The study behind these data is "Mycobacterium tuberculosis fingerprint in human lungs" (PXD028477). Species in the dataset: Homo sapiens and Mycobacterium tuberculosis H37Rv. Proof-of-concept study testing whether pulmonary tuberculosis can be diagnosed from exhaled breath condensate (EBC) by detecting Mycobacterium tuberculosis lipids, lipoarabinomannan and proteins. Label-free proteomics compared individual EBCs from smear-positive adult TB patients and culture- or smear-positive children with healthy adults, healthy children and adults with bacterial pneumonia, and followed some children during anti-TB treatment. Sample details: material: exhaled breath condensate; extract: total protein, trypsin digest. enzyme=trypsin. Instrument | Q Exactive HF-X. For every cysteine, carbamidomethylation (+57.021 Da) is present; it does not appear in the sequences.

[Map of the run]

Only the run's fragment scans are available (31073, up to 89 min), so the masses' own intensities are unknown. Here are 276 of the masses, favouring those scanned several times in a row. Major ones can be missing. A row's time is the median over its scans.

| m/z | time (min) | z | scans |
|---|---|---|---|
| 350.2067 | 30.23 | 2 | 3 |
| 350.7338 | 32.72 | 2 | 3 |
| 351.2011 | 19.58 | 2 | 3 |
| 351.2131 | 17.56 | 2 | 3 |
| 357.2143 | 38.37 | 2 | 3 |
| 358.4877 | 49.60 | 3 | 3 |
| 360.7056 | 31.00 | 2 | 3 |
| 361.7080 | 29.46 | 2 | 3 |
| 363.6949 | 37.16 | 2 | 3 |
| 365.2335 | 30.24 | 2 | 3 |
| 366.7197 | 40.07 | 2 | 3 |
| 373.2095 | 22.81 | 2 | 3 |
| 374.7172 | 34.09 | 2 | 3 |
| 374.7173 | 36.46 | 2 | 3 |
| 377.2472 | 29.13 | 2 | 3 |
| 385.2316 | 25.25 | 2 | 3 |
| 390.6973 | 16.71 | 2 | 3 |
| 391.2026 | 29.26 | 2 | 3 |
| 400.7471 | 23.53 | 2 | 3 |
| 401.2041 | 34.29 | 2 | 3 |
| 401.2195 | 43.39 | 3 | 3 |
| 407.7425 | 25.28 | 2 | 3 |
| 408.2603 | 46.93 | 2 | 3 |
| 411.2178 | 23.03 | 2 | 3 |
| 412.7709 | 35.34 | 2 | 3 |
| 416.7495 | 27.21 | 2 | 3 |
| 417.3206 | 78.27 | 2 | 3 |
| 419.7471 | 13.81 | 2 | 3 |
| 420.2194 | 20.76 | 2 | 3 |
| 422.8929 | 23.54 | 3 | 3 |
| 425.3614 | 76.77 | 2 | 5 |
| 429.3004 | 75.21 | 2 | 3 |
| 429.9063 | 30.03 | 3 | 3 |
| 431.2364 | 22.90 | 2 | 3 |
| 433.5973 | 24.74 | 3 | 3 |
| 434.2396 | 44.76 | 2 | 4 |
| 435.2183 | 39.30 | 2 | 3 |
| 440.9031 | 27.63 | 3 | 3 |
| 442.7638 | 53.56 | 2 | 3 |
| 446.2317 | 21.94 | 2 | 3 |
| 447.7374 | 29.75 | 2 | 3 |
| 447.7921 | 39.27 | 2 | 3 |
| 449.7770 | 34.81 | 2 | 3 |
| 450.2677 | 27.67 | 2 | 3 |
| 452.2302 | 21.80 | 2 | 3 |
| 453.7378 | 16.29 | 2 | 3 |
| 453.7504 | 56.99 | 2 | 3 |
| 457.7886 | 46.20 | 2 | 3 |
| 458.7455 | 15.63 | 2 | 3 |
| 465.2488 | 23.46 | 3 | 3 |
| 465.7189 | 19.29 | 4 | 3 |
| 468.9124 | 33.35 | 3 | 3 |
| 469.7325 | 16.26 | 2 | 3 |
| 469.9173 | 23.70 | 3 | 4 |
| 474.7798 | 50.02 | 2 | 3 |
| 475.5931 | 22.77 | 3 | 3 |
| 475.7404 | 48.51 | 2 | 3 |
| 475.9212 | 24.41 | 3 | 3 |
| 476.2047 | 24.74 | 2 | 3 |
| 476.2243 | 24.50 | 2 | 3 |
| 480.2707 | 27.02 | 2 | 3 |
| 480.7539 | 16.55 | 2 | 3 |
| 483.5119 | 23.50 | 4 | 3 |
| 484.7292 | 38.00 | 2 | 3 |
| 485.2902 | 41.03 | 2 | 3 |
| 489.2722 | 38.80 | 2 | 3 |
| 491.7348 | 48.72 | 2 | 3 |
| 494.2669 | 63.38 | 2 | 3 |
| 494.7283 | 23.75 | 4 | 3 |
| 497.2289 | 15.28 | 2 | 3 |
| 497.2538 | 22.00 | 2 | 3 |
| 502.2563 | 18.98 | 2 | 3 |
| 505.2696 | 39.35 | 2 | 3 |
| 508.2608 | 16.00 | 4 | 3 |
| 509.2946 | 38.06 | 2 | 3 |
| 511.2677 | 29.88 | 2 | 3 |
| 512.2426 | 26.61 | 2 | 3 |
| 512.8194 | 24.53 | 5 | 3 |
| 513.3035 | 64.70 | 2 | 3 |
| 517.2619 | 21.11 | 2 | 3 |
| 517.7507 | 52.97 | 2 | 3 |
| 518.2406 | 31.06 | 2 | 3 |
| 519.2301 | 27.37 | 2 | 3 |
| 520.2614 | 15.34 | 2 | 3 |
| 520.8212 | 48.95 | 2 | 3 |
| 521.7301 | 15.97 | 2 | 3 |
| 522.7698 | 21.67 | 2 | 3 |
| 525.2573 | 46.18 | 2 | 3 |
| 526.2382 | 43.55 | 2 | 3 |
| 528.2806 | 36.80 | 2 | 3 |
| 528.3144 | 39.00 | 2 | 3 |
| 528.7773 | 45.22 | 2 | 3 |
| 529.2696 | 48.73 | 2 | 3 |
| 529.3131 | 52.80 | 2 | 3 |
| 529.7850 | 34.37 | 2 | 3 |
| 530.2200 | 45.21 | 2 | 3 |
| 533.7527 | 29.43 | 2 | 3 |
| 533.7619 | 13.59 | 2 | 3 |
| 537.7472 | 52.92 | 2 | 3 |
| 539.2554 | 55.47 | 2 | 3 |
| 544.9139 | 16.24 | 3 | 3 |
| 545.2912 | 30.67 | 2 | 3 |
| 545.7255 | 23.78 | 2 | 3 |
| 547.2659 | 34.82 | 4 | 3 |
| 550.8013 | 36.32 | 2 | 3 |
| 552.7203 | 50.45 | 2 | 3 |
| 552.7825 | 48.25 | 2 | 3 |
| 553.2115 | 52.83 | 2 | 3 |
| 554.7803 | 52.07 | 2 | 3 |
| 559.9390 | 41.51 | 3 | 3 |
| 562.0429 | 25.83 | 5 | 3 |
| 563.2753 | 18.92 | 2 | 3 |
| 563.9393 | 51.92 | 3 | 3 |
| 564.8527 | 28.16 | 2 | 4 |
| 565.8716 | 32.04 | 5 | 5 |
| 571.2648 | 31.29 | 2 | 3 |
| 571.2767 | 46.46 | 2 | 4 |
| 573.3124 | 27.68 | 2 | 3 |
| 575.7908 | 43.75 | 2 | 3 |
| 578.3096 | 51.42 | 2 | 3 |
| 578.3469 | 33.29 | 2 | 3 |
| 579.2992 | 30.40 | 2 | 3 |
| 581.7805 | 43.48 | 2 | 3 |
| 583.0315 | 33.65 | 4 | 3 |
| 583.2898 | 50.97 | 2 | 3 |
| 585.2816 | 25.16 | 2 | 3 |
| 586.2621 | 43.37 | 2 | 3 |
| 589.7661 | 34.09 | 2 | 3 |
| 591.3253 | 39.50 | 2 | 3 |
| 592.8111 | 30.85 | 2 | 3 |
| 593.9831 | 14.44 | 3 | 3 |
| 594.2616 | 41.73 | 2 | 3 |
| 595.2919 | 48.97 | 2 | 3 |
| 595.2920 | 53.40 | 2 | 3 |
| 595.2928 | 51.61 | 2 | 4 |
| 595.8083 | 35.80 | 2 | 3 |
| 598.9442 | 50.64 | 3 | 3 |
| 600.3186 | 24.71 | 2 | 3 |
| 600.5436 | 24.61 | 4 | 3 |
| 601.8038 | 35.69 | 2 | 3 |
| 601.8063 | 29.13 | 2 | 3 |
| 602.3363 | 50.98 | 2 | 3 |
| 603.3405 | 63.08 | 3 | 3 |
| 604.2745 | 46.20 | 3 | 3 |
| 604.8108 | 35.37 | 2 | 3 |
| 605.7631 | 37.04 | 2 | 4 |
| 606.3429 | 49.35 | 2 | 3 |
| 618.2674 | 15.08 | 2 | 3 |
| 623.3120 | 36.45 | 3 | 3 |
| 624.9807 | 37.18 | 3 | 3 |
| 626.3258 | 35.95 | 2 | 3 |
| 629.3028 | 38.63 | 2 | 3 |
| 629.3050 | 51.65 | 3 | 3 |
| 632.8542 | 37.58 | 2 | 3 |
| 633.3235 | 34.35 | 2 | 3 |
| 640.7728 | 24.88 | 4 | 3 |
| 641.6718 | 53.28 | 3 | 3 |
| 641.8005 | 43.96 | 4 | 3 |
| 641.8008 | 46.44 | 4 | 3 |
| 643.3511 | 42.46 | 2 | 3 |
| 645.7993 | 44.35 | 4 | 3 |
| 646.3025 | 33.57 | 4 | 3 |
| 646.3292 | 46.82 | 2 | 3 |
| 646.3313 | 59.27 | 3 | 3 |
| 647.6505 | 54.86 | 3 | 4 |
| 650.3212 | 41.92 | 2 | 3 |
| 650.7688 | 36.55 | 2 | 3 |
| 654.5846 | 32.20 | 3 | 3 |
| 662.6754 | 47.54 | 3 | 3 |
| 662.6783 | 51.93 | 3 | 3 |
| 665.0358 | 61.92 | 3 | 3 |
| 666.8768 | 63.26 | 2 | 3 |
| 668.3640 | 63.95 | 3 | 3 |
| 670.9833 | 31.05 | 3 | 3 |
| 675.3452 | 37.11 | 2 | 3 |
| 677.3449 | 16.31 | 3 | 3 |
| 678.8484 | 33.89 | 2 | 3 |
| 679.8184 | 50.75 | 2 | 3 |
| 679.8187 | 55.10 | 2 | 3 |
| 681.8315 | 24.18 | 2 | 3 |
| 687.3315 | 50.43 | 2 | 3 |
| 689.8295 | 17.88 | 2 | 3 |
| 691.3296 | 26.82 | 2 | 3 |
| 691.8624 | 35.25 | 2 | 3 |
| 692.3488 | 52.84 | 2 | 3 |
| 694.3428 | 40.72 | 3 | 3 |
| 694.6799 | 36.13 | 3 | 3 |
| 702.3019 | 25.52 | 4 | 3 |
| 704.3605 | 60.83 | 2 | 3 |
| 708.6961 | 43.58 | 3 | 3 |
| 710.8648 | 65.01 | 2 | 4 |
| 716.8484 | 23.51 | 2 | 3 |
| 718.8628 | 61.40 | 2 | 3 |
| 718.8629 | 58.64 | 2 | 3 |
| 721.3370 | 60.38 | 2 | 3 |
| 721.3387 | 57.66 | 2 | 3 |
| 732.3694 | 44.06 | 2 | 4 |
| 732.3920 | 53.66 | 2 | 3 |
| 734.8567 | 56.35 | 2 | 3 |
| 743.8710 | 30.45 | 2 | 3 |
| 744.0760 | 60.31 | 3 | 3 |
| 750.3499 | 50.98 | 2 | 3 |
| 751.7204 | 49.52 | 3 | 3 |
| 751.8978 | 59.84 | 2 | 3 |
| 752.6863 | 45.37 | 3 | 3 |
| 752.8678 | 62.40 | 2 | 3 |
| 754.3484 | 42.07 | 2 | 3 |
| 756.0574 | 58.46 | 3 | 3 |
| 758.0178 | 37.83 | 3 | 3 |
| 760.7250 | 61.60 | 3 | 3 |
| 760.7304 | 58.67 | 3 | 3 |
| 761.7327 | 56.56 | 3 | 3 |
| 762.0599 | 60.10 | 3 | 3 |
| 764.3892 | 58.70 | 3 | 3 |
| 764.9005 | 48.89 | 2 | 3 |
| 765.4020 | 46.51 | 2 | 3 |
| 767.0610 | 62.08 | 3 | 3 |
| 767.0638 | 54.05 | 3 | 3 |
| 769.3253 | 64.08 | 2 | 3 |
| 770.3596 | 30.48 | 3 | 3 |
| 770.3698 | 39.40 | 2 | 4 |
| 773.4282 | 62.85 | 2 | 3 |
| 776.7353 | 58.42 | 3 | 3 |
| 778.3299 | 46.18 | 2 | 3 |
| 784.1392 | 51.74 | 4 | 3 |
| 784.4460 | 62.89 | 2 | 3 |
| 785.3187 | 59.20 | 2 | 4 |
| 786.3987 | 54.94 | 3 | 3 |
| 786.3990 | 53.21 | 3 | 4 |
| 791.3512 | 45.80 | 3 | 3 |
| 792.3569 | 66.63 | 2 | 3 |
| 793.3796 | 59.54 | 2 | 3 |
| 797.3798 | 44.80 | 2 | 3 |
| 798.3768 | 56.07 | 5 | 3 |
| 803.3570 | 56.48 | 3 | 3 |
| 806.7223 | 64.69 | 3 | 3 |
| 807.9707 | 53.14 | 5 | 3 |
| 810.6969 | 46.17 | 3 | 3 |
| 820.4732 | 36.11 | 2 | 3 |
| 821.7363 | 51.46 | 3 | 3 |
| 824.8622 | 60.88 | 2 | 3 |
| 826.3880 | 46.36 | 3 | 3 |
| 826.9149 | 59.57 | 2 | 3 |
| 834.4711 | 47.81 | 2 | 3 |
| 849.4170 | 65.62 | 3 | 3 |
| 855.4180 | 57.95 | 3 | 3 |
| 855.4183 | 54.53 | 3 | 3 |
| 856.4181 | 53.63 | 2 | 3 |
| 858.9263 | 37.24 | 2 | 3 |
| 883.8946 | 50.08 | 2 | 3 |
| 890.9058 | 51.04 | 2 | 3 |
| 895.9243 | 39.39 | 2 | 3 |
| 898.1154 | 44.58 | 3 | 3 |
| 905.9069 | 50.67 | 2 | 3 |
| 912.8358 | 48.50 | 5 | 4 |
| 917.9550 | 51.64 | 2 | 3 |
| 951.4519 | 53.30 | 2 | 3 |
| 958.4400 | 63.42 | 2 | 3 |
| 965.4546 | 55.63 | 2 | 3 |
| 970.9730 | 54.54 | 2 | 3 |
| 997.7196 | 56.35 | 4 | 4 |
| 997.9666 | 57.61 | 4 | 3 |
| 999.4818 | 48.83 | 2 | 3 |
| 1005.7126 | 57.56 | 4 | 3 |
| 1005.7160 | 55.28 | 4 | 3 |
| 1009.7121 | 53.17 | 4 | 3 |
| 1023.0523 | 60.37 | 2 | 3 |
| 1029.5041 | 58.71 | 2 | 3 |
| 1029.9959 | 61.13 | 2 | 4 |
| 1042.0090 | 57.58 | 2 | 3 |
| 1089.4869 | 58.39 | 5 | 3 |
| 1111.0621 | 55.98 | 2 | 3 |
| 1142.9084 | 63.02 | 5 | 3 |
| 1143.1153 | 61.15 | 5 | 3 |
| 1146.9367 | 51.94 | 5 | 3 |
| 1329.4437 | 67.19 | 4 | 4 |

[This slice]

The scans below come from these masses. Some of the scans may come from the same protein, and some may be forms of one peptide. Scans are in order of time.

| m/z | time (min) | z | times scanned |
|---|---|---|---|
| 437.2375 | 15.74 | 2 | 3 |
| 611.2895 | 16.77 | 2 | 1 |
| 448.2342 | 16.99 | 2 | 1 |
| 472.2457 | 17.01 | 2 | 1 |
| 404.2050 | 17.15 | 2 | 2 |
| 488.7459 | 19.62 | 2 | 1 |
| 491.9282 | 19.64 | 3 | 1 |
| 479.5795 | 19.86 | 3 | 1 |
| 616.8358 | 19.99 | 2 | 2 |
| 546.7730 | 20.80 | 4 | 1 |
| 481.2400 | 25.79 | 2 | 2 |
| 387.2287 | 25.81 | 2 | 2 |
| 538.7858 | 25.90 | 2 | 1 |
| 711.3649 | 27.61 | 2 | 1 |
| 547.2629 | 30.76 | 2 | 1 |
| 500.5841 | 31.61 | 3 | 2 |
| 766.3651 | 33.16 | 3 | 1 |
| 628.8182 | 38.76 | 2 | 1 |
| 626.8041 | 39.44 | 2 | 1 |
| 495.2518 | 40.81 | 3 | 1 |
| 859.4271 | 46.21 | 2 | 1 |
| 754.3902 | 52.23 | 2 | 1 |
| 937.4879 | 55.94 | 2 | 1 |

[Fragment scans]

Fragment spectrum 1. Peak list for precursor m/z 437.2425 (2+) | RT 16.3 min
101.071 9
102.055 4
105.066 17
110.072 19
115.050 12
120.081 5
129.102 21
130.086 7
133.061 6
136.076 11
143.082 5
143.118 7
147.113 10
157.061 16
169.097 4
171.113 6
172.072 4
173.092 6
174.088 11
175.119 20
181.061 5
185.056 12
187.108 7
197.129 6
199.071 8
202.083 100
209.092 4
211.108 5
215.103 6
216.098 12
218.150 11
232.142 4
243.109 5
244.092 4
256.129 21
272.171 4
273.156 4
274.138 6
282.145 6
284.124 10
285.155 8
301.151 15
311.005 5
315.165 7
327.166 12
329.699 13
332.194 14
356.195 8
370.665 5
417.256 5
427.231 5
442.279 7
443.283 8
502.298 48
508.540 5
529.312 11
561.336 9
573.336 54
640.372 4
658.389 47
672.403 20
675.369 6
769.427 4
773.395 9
Interpreted peaks: 129.102 -> y1-H2O | 130.086 -> y1-NH3 | 143.118 -> VA-CO internal | 147.113 -> y1 | 171.113 -> VA internal | 174.088 -> a2 | 185.056 -> b2-NH3 | 202.083 -> b2 | 218.150 -> y2 | 273.156 -> a3 | 284.124 -> b3-NH3 | 285.155 -> NVA internal | 301.151 -> b3 | 315.165 -> y3-NH3 | 332.194 -> y3 | 356.195 -> AGLN internal | 502.298 -> y5 | 573.336 -> y6 | 672.403 -> y7 | 769.427 -> y8-NH3
Interpretation: SNVAGLNAK
ID confidence: secure, 99%
Lower-ranked matches: nothing close
From: Transcription termination/antitermination protein NusA (nusA, P9WIV3, Mycobacterium tuberculosis)

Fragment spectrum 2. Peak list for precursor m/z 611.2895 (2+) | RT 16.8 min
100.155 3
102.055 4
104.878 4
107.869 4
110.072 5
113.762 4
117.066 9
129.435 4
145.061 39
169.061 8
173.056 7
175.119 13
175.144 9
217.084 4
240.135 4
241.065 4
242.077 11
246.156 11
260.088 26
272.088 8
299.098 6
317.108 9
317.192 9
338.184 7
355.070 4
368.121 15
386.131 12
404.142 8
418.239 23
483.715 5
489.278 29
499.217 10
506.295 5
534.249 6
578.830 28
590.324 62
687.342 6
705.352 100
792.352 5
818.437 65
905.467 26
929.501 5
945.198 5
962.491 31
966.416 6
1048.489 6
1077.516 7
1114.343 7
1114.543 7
Interpreted peaks: 117.066 -> a2 | 145.061 -> b2 | 173.056 -> GD internal | 175.119 -> y1 | 217.084 -> DT internal | 242.077 -> b3-H2O | 246.156 -> y2 | 260.088 -> b3 | 299.098 -> b4-H2O | 317.108 -> b4 | 317.192 -> y3 | 386.131 -> b5-H2O | 404.142 -> b5 | 418.239 -> y4 | 489.278 -> y5 | 499.217 -> b6-H2O | 590.324 -> y6 | 687.342 -> y7-H2O | 705.352 -> y7 | 818.437 -> y8 | 905.467 -> y9 | 962.491 -> y10 | 1077.516 -> y11
Interpretation: SGDGSLDTATAAR
ID confidence: secure, 99%
Lower-ranked matches: nothing close
From: 4-hydroxy-tetrahydrodipicolinate synthase (dapA, P9WP25, Mycobacterium tuberculosis)

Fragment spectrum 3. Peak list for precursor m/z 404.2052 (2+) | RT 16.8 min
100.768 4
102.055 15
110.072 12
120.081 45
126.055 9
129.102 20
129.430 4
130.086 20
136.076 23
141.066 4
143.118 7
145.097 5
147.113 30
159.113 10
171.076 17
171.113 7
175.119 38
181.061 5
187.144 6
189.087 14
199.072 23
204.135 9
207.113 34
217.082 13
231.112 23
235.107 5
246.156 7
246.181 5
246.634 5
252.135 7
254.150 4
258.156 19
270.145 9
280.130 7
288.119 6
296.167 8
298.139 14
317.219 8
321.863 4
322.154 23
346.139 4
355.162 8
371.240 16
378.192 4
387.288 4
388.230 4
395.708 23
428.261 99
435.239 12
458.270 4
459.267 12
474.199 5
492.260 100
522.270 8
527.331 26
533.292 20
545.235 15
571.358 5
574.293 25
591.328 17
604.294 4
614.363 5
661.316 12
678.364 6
Interpreted peaks: 102.055 -> a1 | 175.119 -> y1 | 189.087 -> a2 | 199.072 -> b2-H2O | 217.082 -> b2 | 246.634 -> y4++ | 258.156 -> y2-CH4SO | 296.167 -> y5++ | 298.139 -> b3-H2O | 322.154 -> y2 | 355.162 -> b4-H2O | 371.240 -> y3-CH4SO | 428.261 -> y4-CH4SO | 435.239 -> y3 | 492.260 -> y4 | 527.331 -> y5-CH4SO | 591.328 -> y5 | 614.363 -> y6-CH4SO | 678.364 -> y6
Interpretation: ESVGLM(ox)R
ID confidence: probable, 95%
Lower-ranked matches: nothing close
From: F420-dependent glucose-6-phosphate dehydrogenase (fgd1, P9WNE1, Mycobacterium tuberculosis)

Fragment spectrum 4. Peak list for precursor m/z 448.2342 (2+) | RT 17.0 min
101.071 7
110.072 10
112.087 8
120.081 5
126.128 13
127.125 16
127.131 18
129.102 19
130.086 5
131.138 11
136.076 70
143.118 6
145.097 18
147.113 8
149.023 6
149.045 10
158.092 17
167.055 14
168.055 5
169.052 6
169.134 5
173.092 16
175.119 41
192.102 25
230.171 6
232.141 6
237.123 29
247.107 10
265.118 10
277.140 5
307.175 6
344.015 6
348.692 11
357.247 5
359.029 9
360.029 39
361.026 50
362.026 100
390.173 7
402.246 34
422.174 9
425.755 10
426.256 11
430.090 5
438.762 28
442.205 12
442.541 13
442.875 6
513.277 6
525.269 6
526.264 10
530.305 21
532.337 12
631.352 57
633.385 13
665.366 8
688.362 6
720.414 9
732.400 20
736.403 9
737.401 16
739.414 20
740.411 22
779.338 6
Interpreted peaks: 101.071 -> imm. Q | 112.087 -> imm. R-NH3 | 136.076 -> imm. Y | 158.092 -> y1-NH3 | 175.119 -> y1 | 232.141 -> y2 | 237.123 -> a2 | 247.107 -> b2-H2O | 265.118 -> b2 | 307.175 -> y6-H2O++ | 402.246 -> y4 | 513.277 -> y5-NH3 | 530.305 -> y5 | 631.352 -> y6 | 732.400 -> y7
Interpretation: YTTQGLGR
ID confidence: secure, 99%
Lower-ranked matches: nothing close
From: Putative diacyglycerol O-acyltransferase Rv0221 (Rv0221, P9WKB7, Mycobacterium tuberculosis)

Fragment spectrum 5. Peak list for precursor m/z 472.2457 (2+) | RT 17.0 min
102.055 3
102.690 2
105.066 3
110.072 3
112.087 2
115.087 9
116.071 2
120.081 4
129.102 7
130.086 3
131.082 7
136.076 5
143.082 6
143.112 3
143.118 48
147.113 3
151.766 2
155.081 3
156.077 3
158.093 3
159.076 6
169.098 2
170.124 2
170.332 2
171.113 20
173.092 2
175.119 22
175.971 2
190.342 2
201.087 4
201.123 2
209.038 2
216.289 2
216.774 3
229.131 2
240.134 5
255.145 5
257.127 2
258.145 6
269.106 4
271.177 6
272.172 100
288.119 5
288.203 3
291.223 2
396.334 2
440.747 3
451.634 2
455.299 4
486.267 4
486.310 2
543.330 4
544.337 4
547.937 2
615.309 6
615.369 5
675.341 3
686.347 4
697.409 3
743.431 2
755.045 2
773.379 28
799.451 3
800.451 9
Interpreted peaks: 102.055 -> imm. E | 112.087 -> imm. R-NH3 | 131.082 -> SA-CO internal | 143.118 -> a2 | 158.093 -> y1-NH3 | 159.076 -> SA internal | 171.113 -> b2 | 173.092 -> AE-CO internal | 175.119 -> y1 | 201.087 -> AE internal | 240.134 -> b3-H2O | 255.145 -> y2-NH3 | 258.145 -> b3 | 272.172 -> y2 | 288.119 -> SAE internal | 486.267 -> y4 | 615.309 -> y5 | 686.347 -> y6 | 773.379 -> y7
Interpretation: AVSAEVDPR
ID confidence: secure, 99%
Lower-ranked matches: nothing close
From: Probable oxidoreductase (Rv1774, O33177, Mycobacterium tuberculosis)

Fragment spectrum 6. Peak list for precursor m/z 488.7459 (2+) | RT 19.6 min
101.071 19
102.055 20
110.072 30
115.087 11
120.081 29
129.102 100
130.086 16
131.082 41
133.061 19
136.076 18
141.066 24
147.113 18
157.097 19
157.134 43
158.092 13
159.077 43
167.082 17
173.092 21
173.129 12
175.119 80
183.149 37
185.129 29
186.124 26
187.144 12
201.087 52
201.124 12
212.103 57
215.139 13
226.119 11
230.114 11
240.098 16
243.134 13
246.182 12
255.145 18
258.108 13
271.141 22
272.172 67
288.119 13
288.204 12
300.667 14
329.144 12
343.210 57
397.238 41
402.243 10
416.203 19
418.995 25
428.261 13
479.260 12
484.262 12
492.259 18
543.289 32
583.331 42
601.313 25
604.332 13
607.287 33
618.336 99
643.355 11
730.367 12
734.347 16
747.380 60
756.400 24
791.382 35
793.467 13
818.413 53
Interpreted peaks: 101.071 -> imm. Q | 102.055 -> imm. E | 120.081 -> imm. F | 131.082 -> a2 | 141.066 -> b2-H2O | 158.092 -> y1-NH3 | 159.077 -> b2 | 175.119 -> y1 | 212.103 -> b3-H2O | 230.114 -> b3 | 255.145 -> y2-NH3 | 272.172 -> y2 | 288.119 -> SAE internal | 329.144 -> AEQ internal | 343.210 -> y3 | 601.313 -> y5-NH3 | 618.336 -> y5 | 747.380 -> y6 | 818.413 -> y7
Interpretation: ASAEQFAPR
ID confidence: secure, 99%
Lower-ranked matches: nothing close
From: F420-dependent glucose-6-phosphate dehydrogenase (fgd1, P9WNE1, Mycobacterium tuberculosis)

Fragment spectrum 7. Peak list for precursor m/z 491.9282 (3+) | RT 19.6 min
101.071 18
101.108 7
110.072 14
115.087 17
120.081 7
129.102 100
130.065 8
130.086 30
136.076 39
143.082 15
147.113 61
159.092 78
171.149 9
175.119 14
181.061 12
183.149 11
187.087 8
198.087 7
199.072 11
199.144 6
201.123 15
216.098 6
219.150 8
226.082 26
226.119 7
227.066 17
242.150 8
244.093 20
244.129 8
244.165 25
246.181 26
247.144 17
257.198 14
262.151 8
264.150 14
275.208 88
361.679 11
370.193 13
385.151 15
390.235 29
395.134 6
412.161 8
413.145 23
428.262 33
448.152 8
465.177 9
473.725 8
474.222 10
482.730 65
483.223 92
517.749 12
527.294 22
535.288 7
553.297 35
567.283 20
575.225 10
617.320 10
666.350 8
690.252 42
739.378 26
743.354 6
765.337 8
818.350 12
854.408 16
Interpreted peaks: 101.108 -> imm. K | 110.072 -> imm. H | 115.087 -> a2 | 129.102 -> y1-H2O | 130.086 -> y1-NH3 | 143.082 -> b2 | 147.113 -> y1 | 242.150 -> b3 | 244.165 -> y2 | 517.749 -> y10++ | 567.283 -> y11++ | 666.350 -> y13++ | 743.354 -> y7
Interpretation: AAVVVGPHGTPDEPK
ID confidence: secure, 99%
Lower-ranked matches: nothing close
From: Adenosylhomocysteinase (ahcY, P9WGV3, Mycobacterium tuberculosis)

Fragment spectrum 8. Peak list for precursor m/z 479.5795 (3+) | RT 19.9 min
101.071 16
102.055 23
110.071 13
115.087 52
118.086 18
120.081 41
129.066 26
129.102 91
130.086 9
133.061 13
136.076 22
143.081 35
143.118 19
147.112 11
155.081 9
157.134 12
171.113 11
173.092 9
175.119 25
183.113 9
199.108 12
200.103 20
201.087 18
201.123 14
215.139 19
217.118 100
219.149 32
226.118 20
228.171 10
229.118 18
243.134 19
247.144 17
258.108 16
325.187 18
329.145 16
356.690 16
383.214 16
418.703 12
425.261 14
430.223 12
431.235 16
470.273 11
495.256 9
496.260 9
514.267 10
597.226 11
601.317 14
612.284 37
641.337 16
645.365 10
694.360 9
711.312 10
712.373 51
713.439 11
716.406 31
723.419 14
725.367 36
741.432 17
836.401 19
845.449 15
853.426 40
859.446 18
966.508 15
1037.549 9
Interpreted peaks: 101.071 -> imm. Q | 102.055 -> imm. E | 110.071 -> imm. H | 115.087 -> a2 | 143.081 -> b2 | 175.119 -> y1 | 200.103 -> b3 | 258.108 -> GAE internal | 329.145 -> AGAE internal | 383.214 -> y3 | 418.703 -> y7-NH3++ | 612.284 -> y5 | 725.367 -> y6 | 836.401 -> y7-NH3 | 853.426 -> y7 | 966.508 -> y8 | 1037.549 -> y9
Interpretation: AAGAEAIQINDAHR
ID confidence: secure, 99%
Lower-ranked matches: nothing close
From: UPF0749 protein Rv1825 (Rv1825, P9WFG3, Mycobacterium tuberculosis)

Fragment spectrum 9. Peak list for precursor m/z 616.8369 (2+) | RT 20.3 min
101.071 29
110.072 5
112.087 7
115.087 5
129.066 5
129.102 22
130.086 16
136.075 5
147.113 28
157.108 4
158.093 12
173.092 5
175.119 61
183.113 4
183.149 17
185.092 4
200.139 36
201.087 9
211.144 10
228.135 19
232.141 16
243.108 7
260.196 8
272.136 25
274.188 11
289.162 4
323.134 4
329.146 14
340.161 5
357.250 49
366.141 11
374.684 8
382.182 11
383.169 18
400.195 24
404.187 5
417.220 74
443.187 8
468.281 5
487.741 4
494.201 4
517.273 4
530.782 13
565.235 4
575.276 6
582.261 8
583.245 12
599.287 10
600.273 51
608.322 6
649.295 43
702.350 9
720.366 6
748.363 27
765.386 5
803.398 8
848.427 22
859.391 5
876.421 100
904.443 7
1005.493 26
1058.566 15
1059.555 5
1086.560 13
Interpreted peaks: 101.071 -> imm. Q | 112.087 -> imm. R-NH3 | 129.102 -> y1-H2O | 130.086 -> y1-NH3 | 136.075 -> imm. Y | 147.113 -> y1 | 260.196 -> y2 | 357.250 -> y3 | 374.684 -> b6++ | 468.281 -> y4-NH3 | 608.322 -> parent-NH3++ | 649.295 -> b5 | 720.366 -> a6 | 748.363 -> b6 | 848.427 -> a7 | 859.391 -> b7-NH3 | 876.421 -> b7 | 1058.566 -> a9 | 1086.560 -> b9
Interpretation: REYAEVQPLK
ID confidence: secure, 99%
Lower-ranked matches: nothing close
From: Adenosylhomocysteinase (ahcY, P9WGV3, Mycobacterium tuberculosis)
Probable second peptide in the scan: NITTTGQIGDGR (2+, m/z 616.82): 175.119 -> y1 | 228.135 -> b2 | 232.141 -> y2 | 404.187 -> y4 | 517.273 -> y5 | 702.350 -> y7 | 803.398 -> y8 | 904.443 -> y9 | 1005.493 -> y10

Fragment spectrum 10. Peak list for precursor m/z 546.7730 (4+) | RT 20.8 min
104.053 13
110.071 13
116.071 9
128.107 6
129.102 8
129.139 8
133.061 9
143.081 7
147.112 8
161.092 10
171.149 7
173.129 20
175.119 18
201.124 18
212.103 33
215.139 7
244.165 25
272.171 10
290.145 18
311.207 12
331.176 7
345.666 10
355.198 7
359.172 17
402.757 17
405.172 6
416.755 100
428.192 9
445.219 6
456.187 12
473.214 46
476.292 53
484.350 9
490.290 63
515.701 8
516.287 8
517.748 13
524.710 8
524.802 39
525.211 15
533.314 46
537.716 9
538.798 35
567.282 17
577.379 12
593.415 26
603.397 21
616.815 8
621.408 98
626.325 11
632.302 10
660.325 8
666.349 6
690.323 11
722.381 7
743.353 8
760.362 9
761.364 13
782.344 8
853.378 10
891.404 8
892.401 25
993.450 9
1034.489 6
Relative to scan 7, the neutral mass is about 710.30 Da heavier. Recurring here: that scan's y1, y2, y7, y10++, y11++ and y13++. Shifted by that mass: that scan's b2 to 853.378 (b9 here).
Interpreted peaks: 110.071 -> imm. H | 129.102 -> y1-H2O | 147.112 -> y1 | 161.092 -> a2 | 244.165 -> y2 | 355.198 -> y3-H2O | 517.748 -> y10++ | 567.282 -> y11++ | 616.815 -> y12++ | 666.349 -> y13++ | 743.353 -> y7 | 782.344 -> b8 | 853.378 -> b9 | 1034.489 -> y10
Interpretation: STQDHAAAAVVVGPHGTPDEPK
ID confidence: probable, 90%
Lower-ranked matches: nothing close
From: Adenosylhomocysteinase (ahcY, P9WGV3, Mycobacterium tuberculosis)

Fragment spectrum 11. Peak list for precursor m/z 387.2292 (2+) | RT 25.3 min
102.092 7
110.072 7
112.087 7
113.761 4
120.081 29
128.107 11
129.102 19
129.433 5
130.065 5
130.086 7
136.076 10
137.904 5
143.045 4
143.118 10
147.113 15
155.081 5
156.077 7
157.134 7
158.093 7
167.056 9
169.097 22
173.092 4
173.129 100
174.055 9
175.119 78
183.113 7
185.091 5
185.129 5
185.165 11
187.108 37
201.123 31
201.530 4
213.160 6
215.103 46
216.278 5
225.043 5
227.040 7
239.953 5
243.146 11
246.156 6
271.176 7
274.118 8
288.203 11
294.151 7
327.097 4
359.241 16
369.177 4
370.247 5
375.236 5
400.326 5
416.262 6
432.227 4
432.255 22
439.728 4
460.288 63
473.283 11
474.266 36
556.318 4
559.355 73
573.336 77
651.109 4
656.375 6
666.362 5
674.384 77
Interpreted peaks: 112.087 -> imm. R-NH3 | 155.081 -> TA-H2O internal | 157.134 -> AL-CO internal | 158.093 -> y1-NH3 | 173.092 -> TA internal | 173.129 -> VT-CO internal | 175.119 -> y1 | 183.113 -> VT-H2O internal | 185.129 -> AL internal | 187.108 -> a2 | 201.123 -> VT internal | 215.103 -> b2 | 271.176 -> y2-NH3 | 288.203 -> y2 | 359.241 -> y3 | 460.288 -> y4 | 559.355 -> y5 | 656.375 -> y6-H2O | 674.384 -> y6
Interpretation: VDVTALR
ID confidence: secure, 98%
Lower-ranked matches: nothing close
From: UPF0749 protein Rv1825 (Rv1825, P9WFG3, Mycobacterium tuberculosis)

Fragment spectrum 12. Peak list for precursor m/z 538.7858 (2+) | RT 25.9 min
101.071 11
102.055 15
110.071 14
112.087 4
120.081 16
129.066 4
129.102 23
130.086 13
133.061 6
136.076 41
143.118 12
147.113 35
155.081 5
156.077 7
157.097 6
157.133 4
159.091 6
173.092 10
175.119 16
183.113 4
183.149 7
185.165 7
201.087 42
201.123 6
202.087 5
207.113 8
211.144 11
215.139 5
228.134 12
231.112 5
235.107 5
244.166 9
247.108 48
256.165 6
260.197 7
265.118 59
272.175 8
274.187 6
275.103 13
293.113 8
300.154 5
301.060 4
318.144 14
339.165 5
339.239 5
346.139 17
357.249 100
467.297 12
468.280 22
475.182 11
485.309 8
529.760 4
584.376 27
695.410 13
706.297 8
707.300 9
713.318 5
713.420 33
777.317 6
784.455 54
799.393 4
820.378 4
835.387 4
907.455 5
Against scan 9, the neutral mass is about 156.10 Da lighter. Shared peaks include that scan's y1, y2 and y3.
Interpreted peaks: 101.071 -> imm. Q | 102.055 -> a1 | 129.102 -> y1-H2O | 130.086 -> y1-NH3 | 136.076 -> imm. Y | 147.113 -> y1 | 173.092 -> AE-CO internal | 183.149 -> PL-CO internal | 201.087 -> AE internal | 207.113 -> YA-CO internal | 211.144 -> PL internal | 228.134 -> VQ internal | 235.107 -> YA internal | 260.197 -> y2 | 265.118 -> a2 | 275.103 -> b2-H2O | 293.113 -> b2 | 300.154 -> AEV internal | 339.239 -> y3-H2O | 346.139 -> b3-H2O | 357.249 -> y3 | 467.297 -> y4-H2O | 468.280 -> y4-NH3 | 475.182 -> b4-H2O | 485.309 -> y4 | 584.376 -> y5 | 695.410 -> y6-H2O | 713.420 -> y6 | 784.455 -> y7
Interpretation: EYAEVQPLK
ID confidence: secure, 99%
Lower-ranked matches: nothing close
From: Adenosylhomocysteinase (ahcY, P9WGV3, Mycobacterium tuberculosis)

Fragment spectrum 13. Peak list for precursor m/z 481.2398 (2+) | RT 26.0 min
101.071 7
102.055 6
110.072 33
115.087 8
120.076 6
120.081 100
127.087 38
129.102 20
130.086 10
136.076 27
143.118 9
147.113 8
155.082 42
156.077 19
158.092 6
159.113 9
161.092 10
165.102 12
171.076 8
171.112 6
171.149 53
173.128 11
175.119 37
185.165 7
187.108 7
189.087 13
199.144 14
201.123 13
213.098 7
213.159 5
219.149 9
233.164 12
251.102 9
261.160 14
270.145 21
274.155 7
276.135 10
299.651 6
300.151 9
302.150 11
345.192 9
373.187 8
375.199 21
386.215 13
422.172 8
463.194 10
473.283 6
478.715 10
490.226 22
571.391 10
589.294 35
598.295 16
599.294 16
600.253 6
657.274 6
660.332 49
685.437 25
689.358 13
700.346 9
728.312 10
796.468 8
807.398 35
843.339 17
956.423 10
Interpreted peaks: 102.055 -> imm. E | 120.081 -> imm. F | 127.087 -> a2 | 143.118 -> AV-CO internal | 155.082 -> b2 | 158.092 -> y1-NH3 | 171.112 -> AV internal | 175.119 -> y1 | 274.155 -> a3 | 302.150 -> b3 | 345.192 -> a4 | 373.187 -> b4 | 375.199 -> y3 | 490.226 -> y4 | 589.294 -> y5 | 660.332 -> y6 | 807.398 -> y7
Interpretation: GPFAVDAER
ID confidence: secure, 99%
Lower-ranked matches: nothing close
From: Conserved hypothetical alanine rich protein (Rv2681, I6XF17, Mycobacterium tuberculosis)

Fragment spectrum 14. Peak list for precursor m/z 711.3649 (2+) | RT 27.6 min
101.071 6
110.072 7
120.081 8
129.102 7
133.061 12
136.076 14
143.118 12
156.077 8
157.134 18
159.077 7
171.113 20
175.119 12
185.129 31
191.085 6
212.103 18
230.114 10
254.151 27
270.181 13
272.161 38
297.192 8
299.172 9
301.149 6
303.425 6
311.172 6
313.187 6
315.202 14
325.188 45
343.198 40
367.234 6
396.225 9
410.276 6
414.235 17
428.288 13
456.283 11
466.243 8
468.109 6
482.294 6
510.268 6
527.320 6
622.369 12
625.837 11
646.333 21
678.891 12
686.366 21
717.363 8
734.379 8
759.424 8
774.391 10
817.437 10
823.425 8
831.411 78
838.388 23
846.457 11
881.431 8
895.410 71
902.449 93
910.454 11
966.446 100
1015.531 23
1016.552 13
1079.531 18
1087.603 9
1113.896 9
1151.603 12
Interpreted peaks: nothing assigned
Interpretation: not identified

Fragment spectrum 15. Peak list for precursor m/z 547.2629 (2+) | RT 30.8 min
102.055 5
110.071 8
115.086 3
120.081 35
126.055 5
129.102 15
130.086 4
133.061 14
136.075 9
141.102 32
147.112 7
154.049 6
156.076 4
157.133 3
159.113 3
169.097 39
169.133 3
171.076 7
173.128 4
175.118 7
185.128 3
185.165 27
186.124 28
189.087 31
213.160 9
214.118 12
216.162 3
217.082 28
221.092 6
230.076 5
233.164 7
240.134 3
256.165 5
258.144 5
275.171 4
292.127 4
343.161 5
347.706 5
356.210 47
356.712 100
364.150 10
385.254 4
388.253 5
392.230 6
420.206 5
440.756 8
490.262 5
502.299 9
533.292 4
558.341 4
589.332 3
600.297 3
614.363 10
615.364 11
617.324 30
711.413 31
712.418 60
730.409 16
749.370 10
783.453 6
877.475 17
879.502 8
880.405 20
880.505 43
Interpreted peaks: 102.055 -> imm. E | 129.102 -> y1-H2O | 130.086 -> y1-NH3 | 147.112 -> y1 | 186.124 -> a2 | 214.118 -> b2 | 258.144 -> y2-H2O | 420.206 -> y4 | 533.292 -> y5 | 749.370 -> y7 | 880.405 -> y8
Interpretation: NVMSELSGEK
ID confidence: probable, 90%
Lower-ranked matches: nothing close
From: Transcription termination/antitermination protein NusA (nusA, P9WIV3, Mycobacterium tuberculosis)

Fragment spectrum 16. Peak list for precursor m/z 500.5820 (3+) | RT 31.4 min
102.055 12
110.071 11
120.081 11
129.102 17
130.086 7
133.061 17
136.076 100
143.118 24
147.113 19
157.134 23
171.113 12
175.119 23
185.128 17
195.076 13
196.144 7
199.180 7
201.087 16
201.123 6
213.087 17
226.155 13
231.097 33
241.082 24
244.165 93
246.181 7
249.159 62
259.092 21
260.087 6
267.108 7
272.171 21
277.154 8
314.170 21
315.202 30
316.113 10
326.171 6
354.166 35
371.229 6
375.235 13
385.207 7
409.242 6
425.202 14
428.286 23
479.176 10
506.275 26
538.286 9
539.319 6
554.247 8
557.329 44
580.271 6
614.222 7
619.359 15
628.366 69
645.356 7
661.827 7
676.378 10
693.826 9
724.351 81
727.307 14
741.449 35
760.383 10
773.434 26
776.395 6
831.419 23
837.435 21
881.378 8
Interpreted peaks: 102.055 -> imm. E | 110.071 -> imm. H | 157.134 -> a2 | 175.119 -> y1 | 185.128 -> b2 | 314.170 -> b3 | 375.235 -> y3 | 506.275 -> y4 | 554.247 -> b10-H2O++ | 580.271 -> b5 | 619.359 -> y5 | 661.827 -> y12-CH4SO++ | 676.378 -> y6 | 693.826 -> y12++ | 727.307 -> b6 | 773.434 -> y7 | 881.378 -> b8
Interpretation: IAEHEM(ox)PGLMSLR
ID confidence: secure, 99%
Lower-ranked matches: nothing close
From: Adenosylhomocysteinase (ahcY, P9WGV3, Mycobacterium tuberculosis)
Probable second peptide in the scan: EELAELAPK (2+, m/z 500.27): 147.113 -> y1 | 244.165 -> y2 | 259.092 -> b2 | 315.202 -> y3 | 428.286 -> y4 | 557.329 -> y5 | 628.366 -> y6 | 741.449 -> y7

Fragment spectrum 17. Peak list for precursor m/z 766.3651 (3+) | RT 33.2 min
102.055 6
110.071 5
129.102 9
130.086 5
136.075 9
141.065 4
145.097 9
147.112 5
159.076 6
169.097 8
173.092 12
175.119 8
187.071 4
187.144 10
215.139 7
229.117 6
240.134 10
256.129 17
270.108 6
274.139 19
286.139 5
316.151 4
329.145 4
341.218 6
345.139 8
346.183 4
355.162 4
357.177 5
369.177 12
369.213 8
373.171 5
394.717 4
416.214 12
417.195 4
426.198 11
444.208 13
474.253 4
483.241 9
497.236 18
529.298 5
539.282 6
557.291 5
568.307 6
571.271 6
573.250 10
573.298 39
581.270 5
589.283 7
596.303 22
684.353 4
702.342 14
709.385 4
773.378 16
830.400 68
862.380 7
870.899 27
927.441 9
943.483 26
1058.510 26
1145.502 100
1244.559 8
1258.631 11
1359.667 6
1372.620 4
Interpreted peaks: 102.055 -> imm. E | 110.071 -> imm. H | 136.075 -> imm. Y | 141.065 -> b2-H2O | 159.076 -> b2 | 175.119 -> y1 | 240.134 -> PAA internal | 270.108 -> b3-H2O | 286.139 -> EGV internal | 329.145 -> AEQ internal | 345.139 -> b4 | 346.183 -> y3 | 357.177 -> EQV internal | 369.177 -> PAAE internal | 373.171 -> SEGV internal | 416.214 -> a5 | 426.198 -> b5-H2O | 444.208 -> b5 | 483.241 -> y4 | 497.236 -> PAAEQ internal | 529.298 -> a6 | 539.282 -> b6-H2O | 557.291 -> b6 | 573.250 -> y10++ | 596.303 -> PAAEQV internal | 862.380 -> y7 | 870.899 -> y16++ | 927.441 -> y17++ | 1145.502 -> y10 | 1244.559 -> y11 | 1372.620 -> y12
Interpretation: ASEGVIPAAEQVPGESYEHGNR
ID confidence: secure, 99%
Lower-ranked matches: nothing close
From: Transcription termination/antitermination protein NusA (nusA, P9WIV3, Mycobacterium tuberculosis)
Probable second peptide in the scan: TATLSDLGAEPATER (2+, m/z 766.38): 173.092 -> b2 | 274.139 -> b3 | 474.253 -> b5 | 573.298 -> y5 | 589.283 -> b6 | 702.342 -> y6 | 773.378 -> y7 | 830.400 -> y8 | 943.483 -> y9 | 1058.510 -> y10 | 1258.631 -> y12 | 1359.667 -> y13

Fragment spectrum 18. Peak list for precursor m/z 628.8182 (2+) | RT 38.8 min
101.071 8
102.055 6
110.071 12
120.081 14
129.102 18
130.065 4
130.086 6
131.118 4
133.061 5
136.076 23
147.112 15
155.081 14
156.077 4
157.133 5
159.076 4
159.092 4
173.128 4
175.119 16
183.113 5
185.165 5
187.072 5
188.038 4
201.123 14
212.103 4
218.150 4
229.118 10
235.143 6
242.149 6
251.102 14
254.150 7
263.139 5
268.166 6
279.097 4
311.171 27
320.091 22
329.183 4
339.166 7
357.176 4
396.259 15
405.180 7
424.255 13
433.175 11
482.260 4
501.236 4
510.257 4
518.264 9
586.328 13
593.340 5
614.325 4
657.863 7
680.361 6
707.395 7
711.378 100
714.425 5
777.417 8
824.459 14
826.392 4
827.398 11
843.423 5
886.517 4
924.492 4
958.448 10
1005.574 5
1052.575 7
Interpreted peaks: 102.055 -> imm. E | 175.119 -> y1 | 268.166 -> LPG internal | 320.091 -> b3 | 405.180 -> a4 | 433.175 -> b4 | 482.260 -> b5-CH4SO | 614.325 -> y6 | 711.378 -> y7 | 824.459 -> y8 | 1052.575 -> y10
Interpretation: GM(ox)DLLPGPEVGR
ID confidence: probable, 90%
Lower-ranked matches: nothing close
From: Putative diacyglycerol O-acyltransferase Rv0221 (Rv0221, P9WKB7, Mycobacterium tuberculosis)
Probable second peptide in the scan: ADIDYGLYEAK (2+, m/z 629.30): 147.112 -> y1 | 187.072 -> b2 | 218.150 -> y2 | 510.257 -> y4 | 680.361 -> y6 | 843.423 -> y7 | 958.448 -> y8

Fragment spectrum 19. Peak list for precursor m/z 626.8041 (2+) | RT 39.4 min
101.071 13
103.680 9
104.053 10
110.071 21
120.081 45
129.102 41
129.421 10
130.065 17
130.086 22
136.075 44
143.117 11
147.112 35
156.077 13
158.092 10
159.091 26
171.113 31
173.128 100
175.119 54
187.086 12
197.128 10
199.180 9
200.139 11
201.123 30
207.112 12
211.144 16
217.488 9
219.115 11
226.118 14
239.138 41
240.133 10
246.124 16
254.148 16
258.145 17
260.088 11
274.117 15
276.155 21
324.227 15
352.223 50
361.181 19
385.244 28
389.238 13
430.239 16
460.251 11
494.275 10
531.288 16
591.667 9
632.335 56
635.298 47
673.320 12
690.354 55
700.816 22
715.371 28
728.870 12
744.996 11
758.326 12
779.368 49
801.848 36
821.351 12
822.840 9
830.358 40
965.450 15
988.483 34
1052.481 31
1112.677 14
Interpreted peaks: 104.053 -> imm. M | 158.092 -> y1-NH3 | 159.091 -> imm. W | 173.128 -> a2 | 175.119 -> y1 | 201.123 -> b2 | 361.181 -> y3 | 460.251 -> y4 | 531.288 -> y5 | 632.335 -> y6 | 715.371 -> y7-CH4SO | 779.368 -> y7 | 965.450 -> y8 | 988.483 -> y9-CH4SO | 1052.481 -> y9
Interpretation: SLSWM(ox)TAVGER
ID confidence: secure, 99%
Lower-ranked matches: nothing close
From: F420-dependent glucose-6-phosphate dehydrogenase (fgd1, P9WNE1, Mycobacterium tuberculosis)

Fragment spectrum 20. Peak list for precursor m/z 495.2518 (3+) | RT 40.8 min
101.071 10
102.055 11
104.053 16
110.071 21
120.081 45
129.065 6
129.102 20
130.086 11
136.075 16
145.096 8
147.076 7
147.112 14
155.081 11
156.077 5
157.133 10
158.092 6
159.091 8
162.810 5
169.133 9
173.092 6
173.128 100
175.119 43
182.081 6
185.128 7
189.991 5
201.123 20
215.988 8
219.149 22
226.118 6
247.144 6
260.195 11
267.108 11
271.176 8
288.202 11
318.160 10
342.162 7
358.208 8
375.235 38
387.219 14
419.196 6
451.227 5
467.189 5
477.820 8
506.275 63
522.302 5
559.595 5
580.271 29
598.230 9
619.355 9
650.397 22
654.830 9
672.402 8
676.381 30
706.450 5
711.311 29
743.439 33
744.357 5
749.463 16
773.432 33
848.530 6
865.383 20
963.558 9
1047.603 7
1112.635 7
Relative to scan 16, this peptide measures about 15.99 Da lighter. The peaks in common include that scan's b2, b5, y1, y3, y4, y5, y6 and y7. Shifted by that mass: scan 16's b6 to 711.311, b8 to 865.383.
Interpreted peaks: 102.055 -> imm. E | 104.053 -> imm. M | 110.071 -> imm. H | 155.081 -> PG internal | 157.133 -> a2 | 158.092 -> y1-NH3 | 173.128 -> SL-CO internal | 175.119 -> y1 | 185.128 -> b2 | 201.123 -> SL internal | 226.118 -> b4++ | 267.108 -> EH internal | 271.176 -> y2-NH3 | 288.202 -> y2 | 358.208 -> y3-NH3 | 375.235 -> y3 | 387.219 -> y7++ | 451.227 -> b4 | 467.189 -> AEHE internal | 506.275 -> y4 | 580.271 -> b5 | 619.355 -> y5 | 676.381 -> y6 | 711.311 -> b6 | 773.432 -> y7 | 865.383 -> b8
Interpretation: IAEHEMPGLMSLR
ID confidence: secure, 99%
Lower-ranked matches: nothing close
From: Adenosylhomocysteinase (ahcY, P9WGV3, Mycobacterium tuberculosis)

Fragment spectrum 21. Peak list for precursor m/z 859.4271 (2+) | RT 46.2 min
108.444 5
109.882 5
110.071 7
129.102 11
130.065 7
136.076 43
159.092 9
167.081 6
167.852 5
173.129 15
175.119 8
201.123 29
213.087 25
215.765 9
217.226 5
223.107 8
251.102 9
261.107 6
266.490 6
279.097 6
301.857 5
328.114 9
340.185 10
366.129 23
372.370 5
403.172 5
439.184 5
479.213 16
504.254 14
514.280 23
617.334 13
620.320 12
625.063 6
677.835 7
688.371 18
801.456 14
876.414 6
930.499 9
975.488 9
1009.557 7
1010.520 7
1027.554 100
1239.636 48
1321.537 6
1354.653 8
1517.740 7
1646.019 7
Interpreted peaks: 136.076 -> imm. Y | 173.129 -> a2 | 175.119 -> y1 | 201.123 -> b2 | 213.087 -> DP internal | 223.107 -> SY-CO internal | 251.102 -> SY internal | 279.097 -> YD internal | 328.114 -> DPD internal | 340.185 -> PEL internal | 366.129 -> SYD internal | 439.184 -> PDPE internal | 479.213 -> b4 | 504.254 -> y4 | 514.280 -> y9++ | 617.334 -> y5 | 620.320 -> y11++ | 677.835 -> y12++ | 688.371 -> y6 | 801.456 -> y7 | 930.499 -> y8 | 1010.520 -> y9-NH3 | 1027.554 -> y9 | 1239.636 -> y11 | 1354.653 -> y12 | 1517.740 -> y13
Interpretation: ISYDPDPELALNNTR
ID confidence: secure, 99%
Lower-ranked matches: nothing close
From: F420-dependent glucose-6-phosphate dehydrogenase (fgd1, P9WNE1, Mycobacterium tuberculosis)

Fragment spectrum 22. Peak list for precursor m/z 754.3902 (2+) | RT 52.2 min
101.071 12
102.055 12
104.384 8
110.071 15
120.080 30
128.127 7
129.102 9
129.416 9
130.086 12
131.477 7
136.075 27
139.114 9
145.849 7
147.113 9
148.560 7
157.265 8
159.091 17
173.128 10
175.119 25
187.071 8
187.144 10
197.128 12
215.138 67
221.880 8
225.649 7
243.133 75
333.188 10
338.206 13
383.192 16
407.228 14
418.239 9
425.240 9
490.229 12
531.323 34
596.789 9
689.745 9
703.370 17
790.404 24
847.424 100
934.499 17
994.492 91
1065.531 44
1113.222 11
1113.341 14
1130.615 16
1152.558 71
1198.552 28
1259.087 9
Interpreted peaks: 102.055 -> a1 | 120.080 -> imm. F | 175.119 -> y1 | 215.138 -> a2 | 243.133 -> b2 | 338.206 -> b3-H2O | 418.239 -> y4 | 425.240 -> b4-H2O | 531.323 -> y5 | 703.370 -> y7 | 790.404 -> y8 | 847.424 -> y9 | 994.492 -> y10 | 1065.531 -> y11 | 1152.558 -> y12
Interpretation: ELLSAFGSGDIATAR
ID confidence: secure, 99%
Lower-ranked matches: nothing close
From: 4-hydroxy-tetrahydrodipicolinate synthase (dapA, P9WP25, Mycobacterium tuberculosis)

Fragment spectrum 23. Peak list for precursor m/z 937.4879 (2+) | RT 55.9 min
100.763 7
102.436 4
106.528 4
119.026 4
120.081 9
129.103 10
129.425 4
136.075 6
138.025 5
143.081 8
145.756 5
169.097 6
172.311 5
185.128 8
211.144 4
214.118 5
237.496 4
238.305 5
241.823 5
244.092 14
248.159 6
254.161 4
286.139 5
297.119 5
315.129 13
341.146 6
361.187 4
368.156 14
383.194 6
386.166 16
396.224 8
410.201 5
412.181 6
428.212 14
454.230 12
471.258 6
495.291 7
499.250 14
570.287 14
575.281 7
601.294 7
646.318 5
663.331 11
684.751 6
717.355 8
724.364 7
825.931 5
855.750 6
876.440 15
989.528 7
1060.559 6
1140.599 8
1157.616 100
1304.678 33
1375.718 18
Interpreted peaks: 120.081 -> imm. F | 129.103 -> y1-H2O | 143.081 -> b2 | 169.097 -> PA internal | 185.128 -> LA internal | 214.118 -> b3 | 244.092 -> AGD internal | 248.159 -> y2 | 286.139 -> GDL internal | 315.129 -> AAGD internal | 368.156 -> b5-H2O | 386.166 -> b5 | 396.224 -> PAIN internal | 471.258 -> a6 | 495.291 -> PAINV internal | 499.250 -> b6 | 570.287 -> b7 | 663.331 -> y6 | 717.355 -> b8 | 876.440 -> y8 | 989.528 -> y9 | 1060.559 -> y10 | 1157.616 -> y11 | 1304.678 -> y12 | 1375.718 -> y13
Interpretation: AAAGDLAFPAINVNDSVTK
ID confidence: secure, 99%
Lower-ranked matches: nothing close
From: Adenosylhomocysteinase (ahcY, P9WGV3, Mycobacterium tuberculosis)

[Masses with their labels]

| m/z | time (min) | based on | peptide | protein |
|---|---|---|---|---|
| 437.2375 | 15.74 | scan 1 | SNVAGLNAK | nusA |
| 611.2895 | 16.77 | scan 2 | SGDGSLDTATAAR | dapA |
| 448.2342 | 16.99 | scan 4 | YTTQGLGR | Rv0221 |
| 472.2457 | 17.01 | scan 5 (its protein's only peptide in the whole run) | AVSAEVDPR | Probable oxidoreductase (O33177) (rests on one peptide) |
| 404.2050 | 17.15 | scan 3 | ESVGLM(ox)R | fgd1 |
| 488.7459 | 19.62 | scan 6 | ASAEQFAPR | fgd1 |
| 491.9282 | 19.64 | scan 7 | AAVVVGPHGTPDEPK | ahcY |
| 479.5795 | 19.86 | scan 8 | AAGAEAIQINDAHR | Rv1825 |
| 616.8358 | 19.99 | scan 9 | REYAEVQPLK | ahcY |
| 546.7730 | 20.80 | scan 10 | STQDHAAAAVVVGPHGTPDEPK | ahcY |
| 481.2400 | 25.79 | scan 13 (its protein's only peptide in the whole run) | GPFAVDAER | Conserved hypothetical alanine rich protein (I6XF17) (rests on one peptide) |
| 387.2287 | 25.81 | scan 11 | VDVTALR | Rv1825 |
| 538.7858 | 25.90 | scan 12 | EYAEVQPLK | ahcY |
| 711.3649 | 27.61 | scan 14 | unassigned | - |
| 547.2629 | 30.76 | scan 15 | NVMSELSGEK | nusA |
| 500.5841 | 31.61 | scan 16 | IAEHEM(ox)PGLMSLR | ahcY |
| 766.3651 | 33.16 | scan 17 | ASEGVIPAAEQVPGESYEHGNR | nusA |
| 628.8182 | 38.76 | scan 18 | GM(ox)DLLPGPEVGR | Rv0221 |
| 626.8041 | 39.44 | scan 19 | SLSWM(ox)TAVGER | fgd1 |
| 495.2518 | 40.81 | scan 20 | IAEHEMPGLMSLR | ahcY |
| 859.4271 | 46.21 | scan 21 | ISYDPDPELALNNTR | fgd1 |
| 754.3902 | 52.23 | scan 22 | ELLSAFGSGDIATAR | dapA |
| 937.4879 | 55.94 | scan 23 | AAAGDLAFPAINVNDSVTK | ahcY |

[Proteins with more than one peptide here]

- Scans 1, 15 and 17: 3 peptides of Transcription termination/antitermination protein NusA (nusA, P9WIV3, Mycobacterium tuberculosis). These scans cover residues 141-162, 224-232 and 245-254 of its 347 residues.
- Scans 2 and 22: 2 peptides of 4-hydroxy-tetrahydrodipicolinate synthase (dapA, P9WP25, Mycobacterium tuberculosis). These scans cover residues 24-36 and 224-238 of its 300 residues.
- Scans 3, 6, 19 and 21: 4 peptides of F420-dependent glucose-6-phosphate dehydrogenase (fgd1, P9WNE1, Mycobacterium tuberculosis). These scans cover residues 10-18, 54-64, 134-140 and 233-247 of its 336 residues.
- Scans 4 and 18: 2 peptides of Putative diacyglycerol O-acyltransferase Rv0221 (Rv0221, P9WKB7, Mycobacterium tuberculosis). These scans cover residues 154-165 and 198-205 of its 469 residues.
- Scans 7, 9, 10, 12, 16, 20 and 23: 6 peptides of Adenosylhomocysteinase (ahcY, P9WGV3, Mycobacterium tuberculosis). These scans cover residues 38-60, 97-118 and 230-248 of its 495 residues.
- Scans 8 and 11: 2 peptides of UPF0749 protein Rv1825 (Rv1825, P9WFG3, Mycobacterium tuberculosis). These scans cover residues 193-206 and 274-280 of its 292 residues.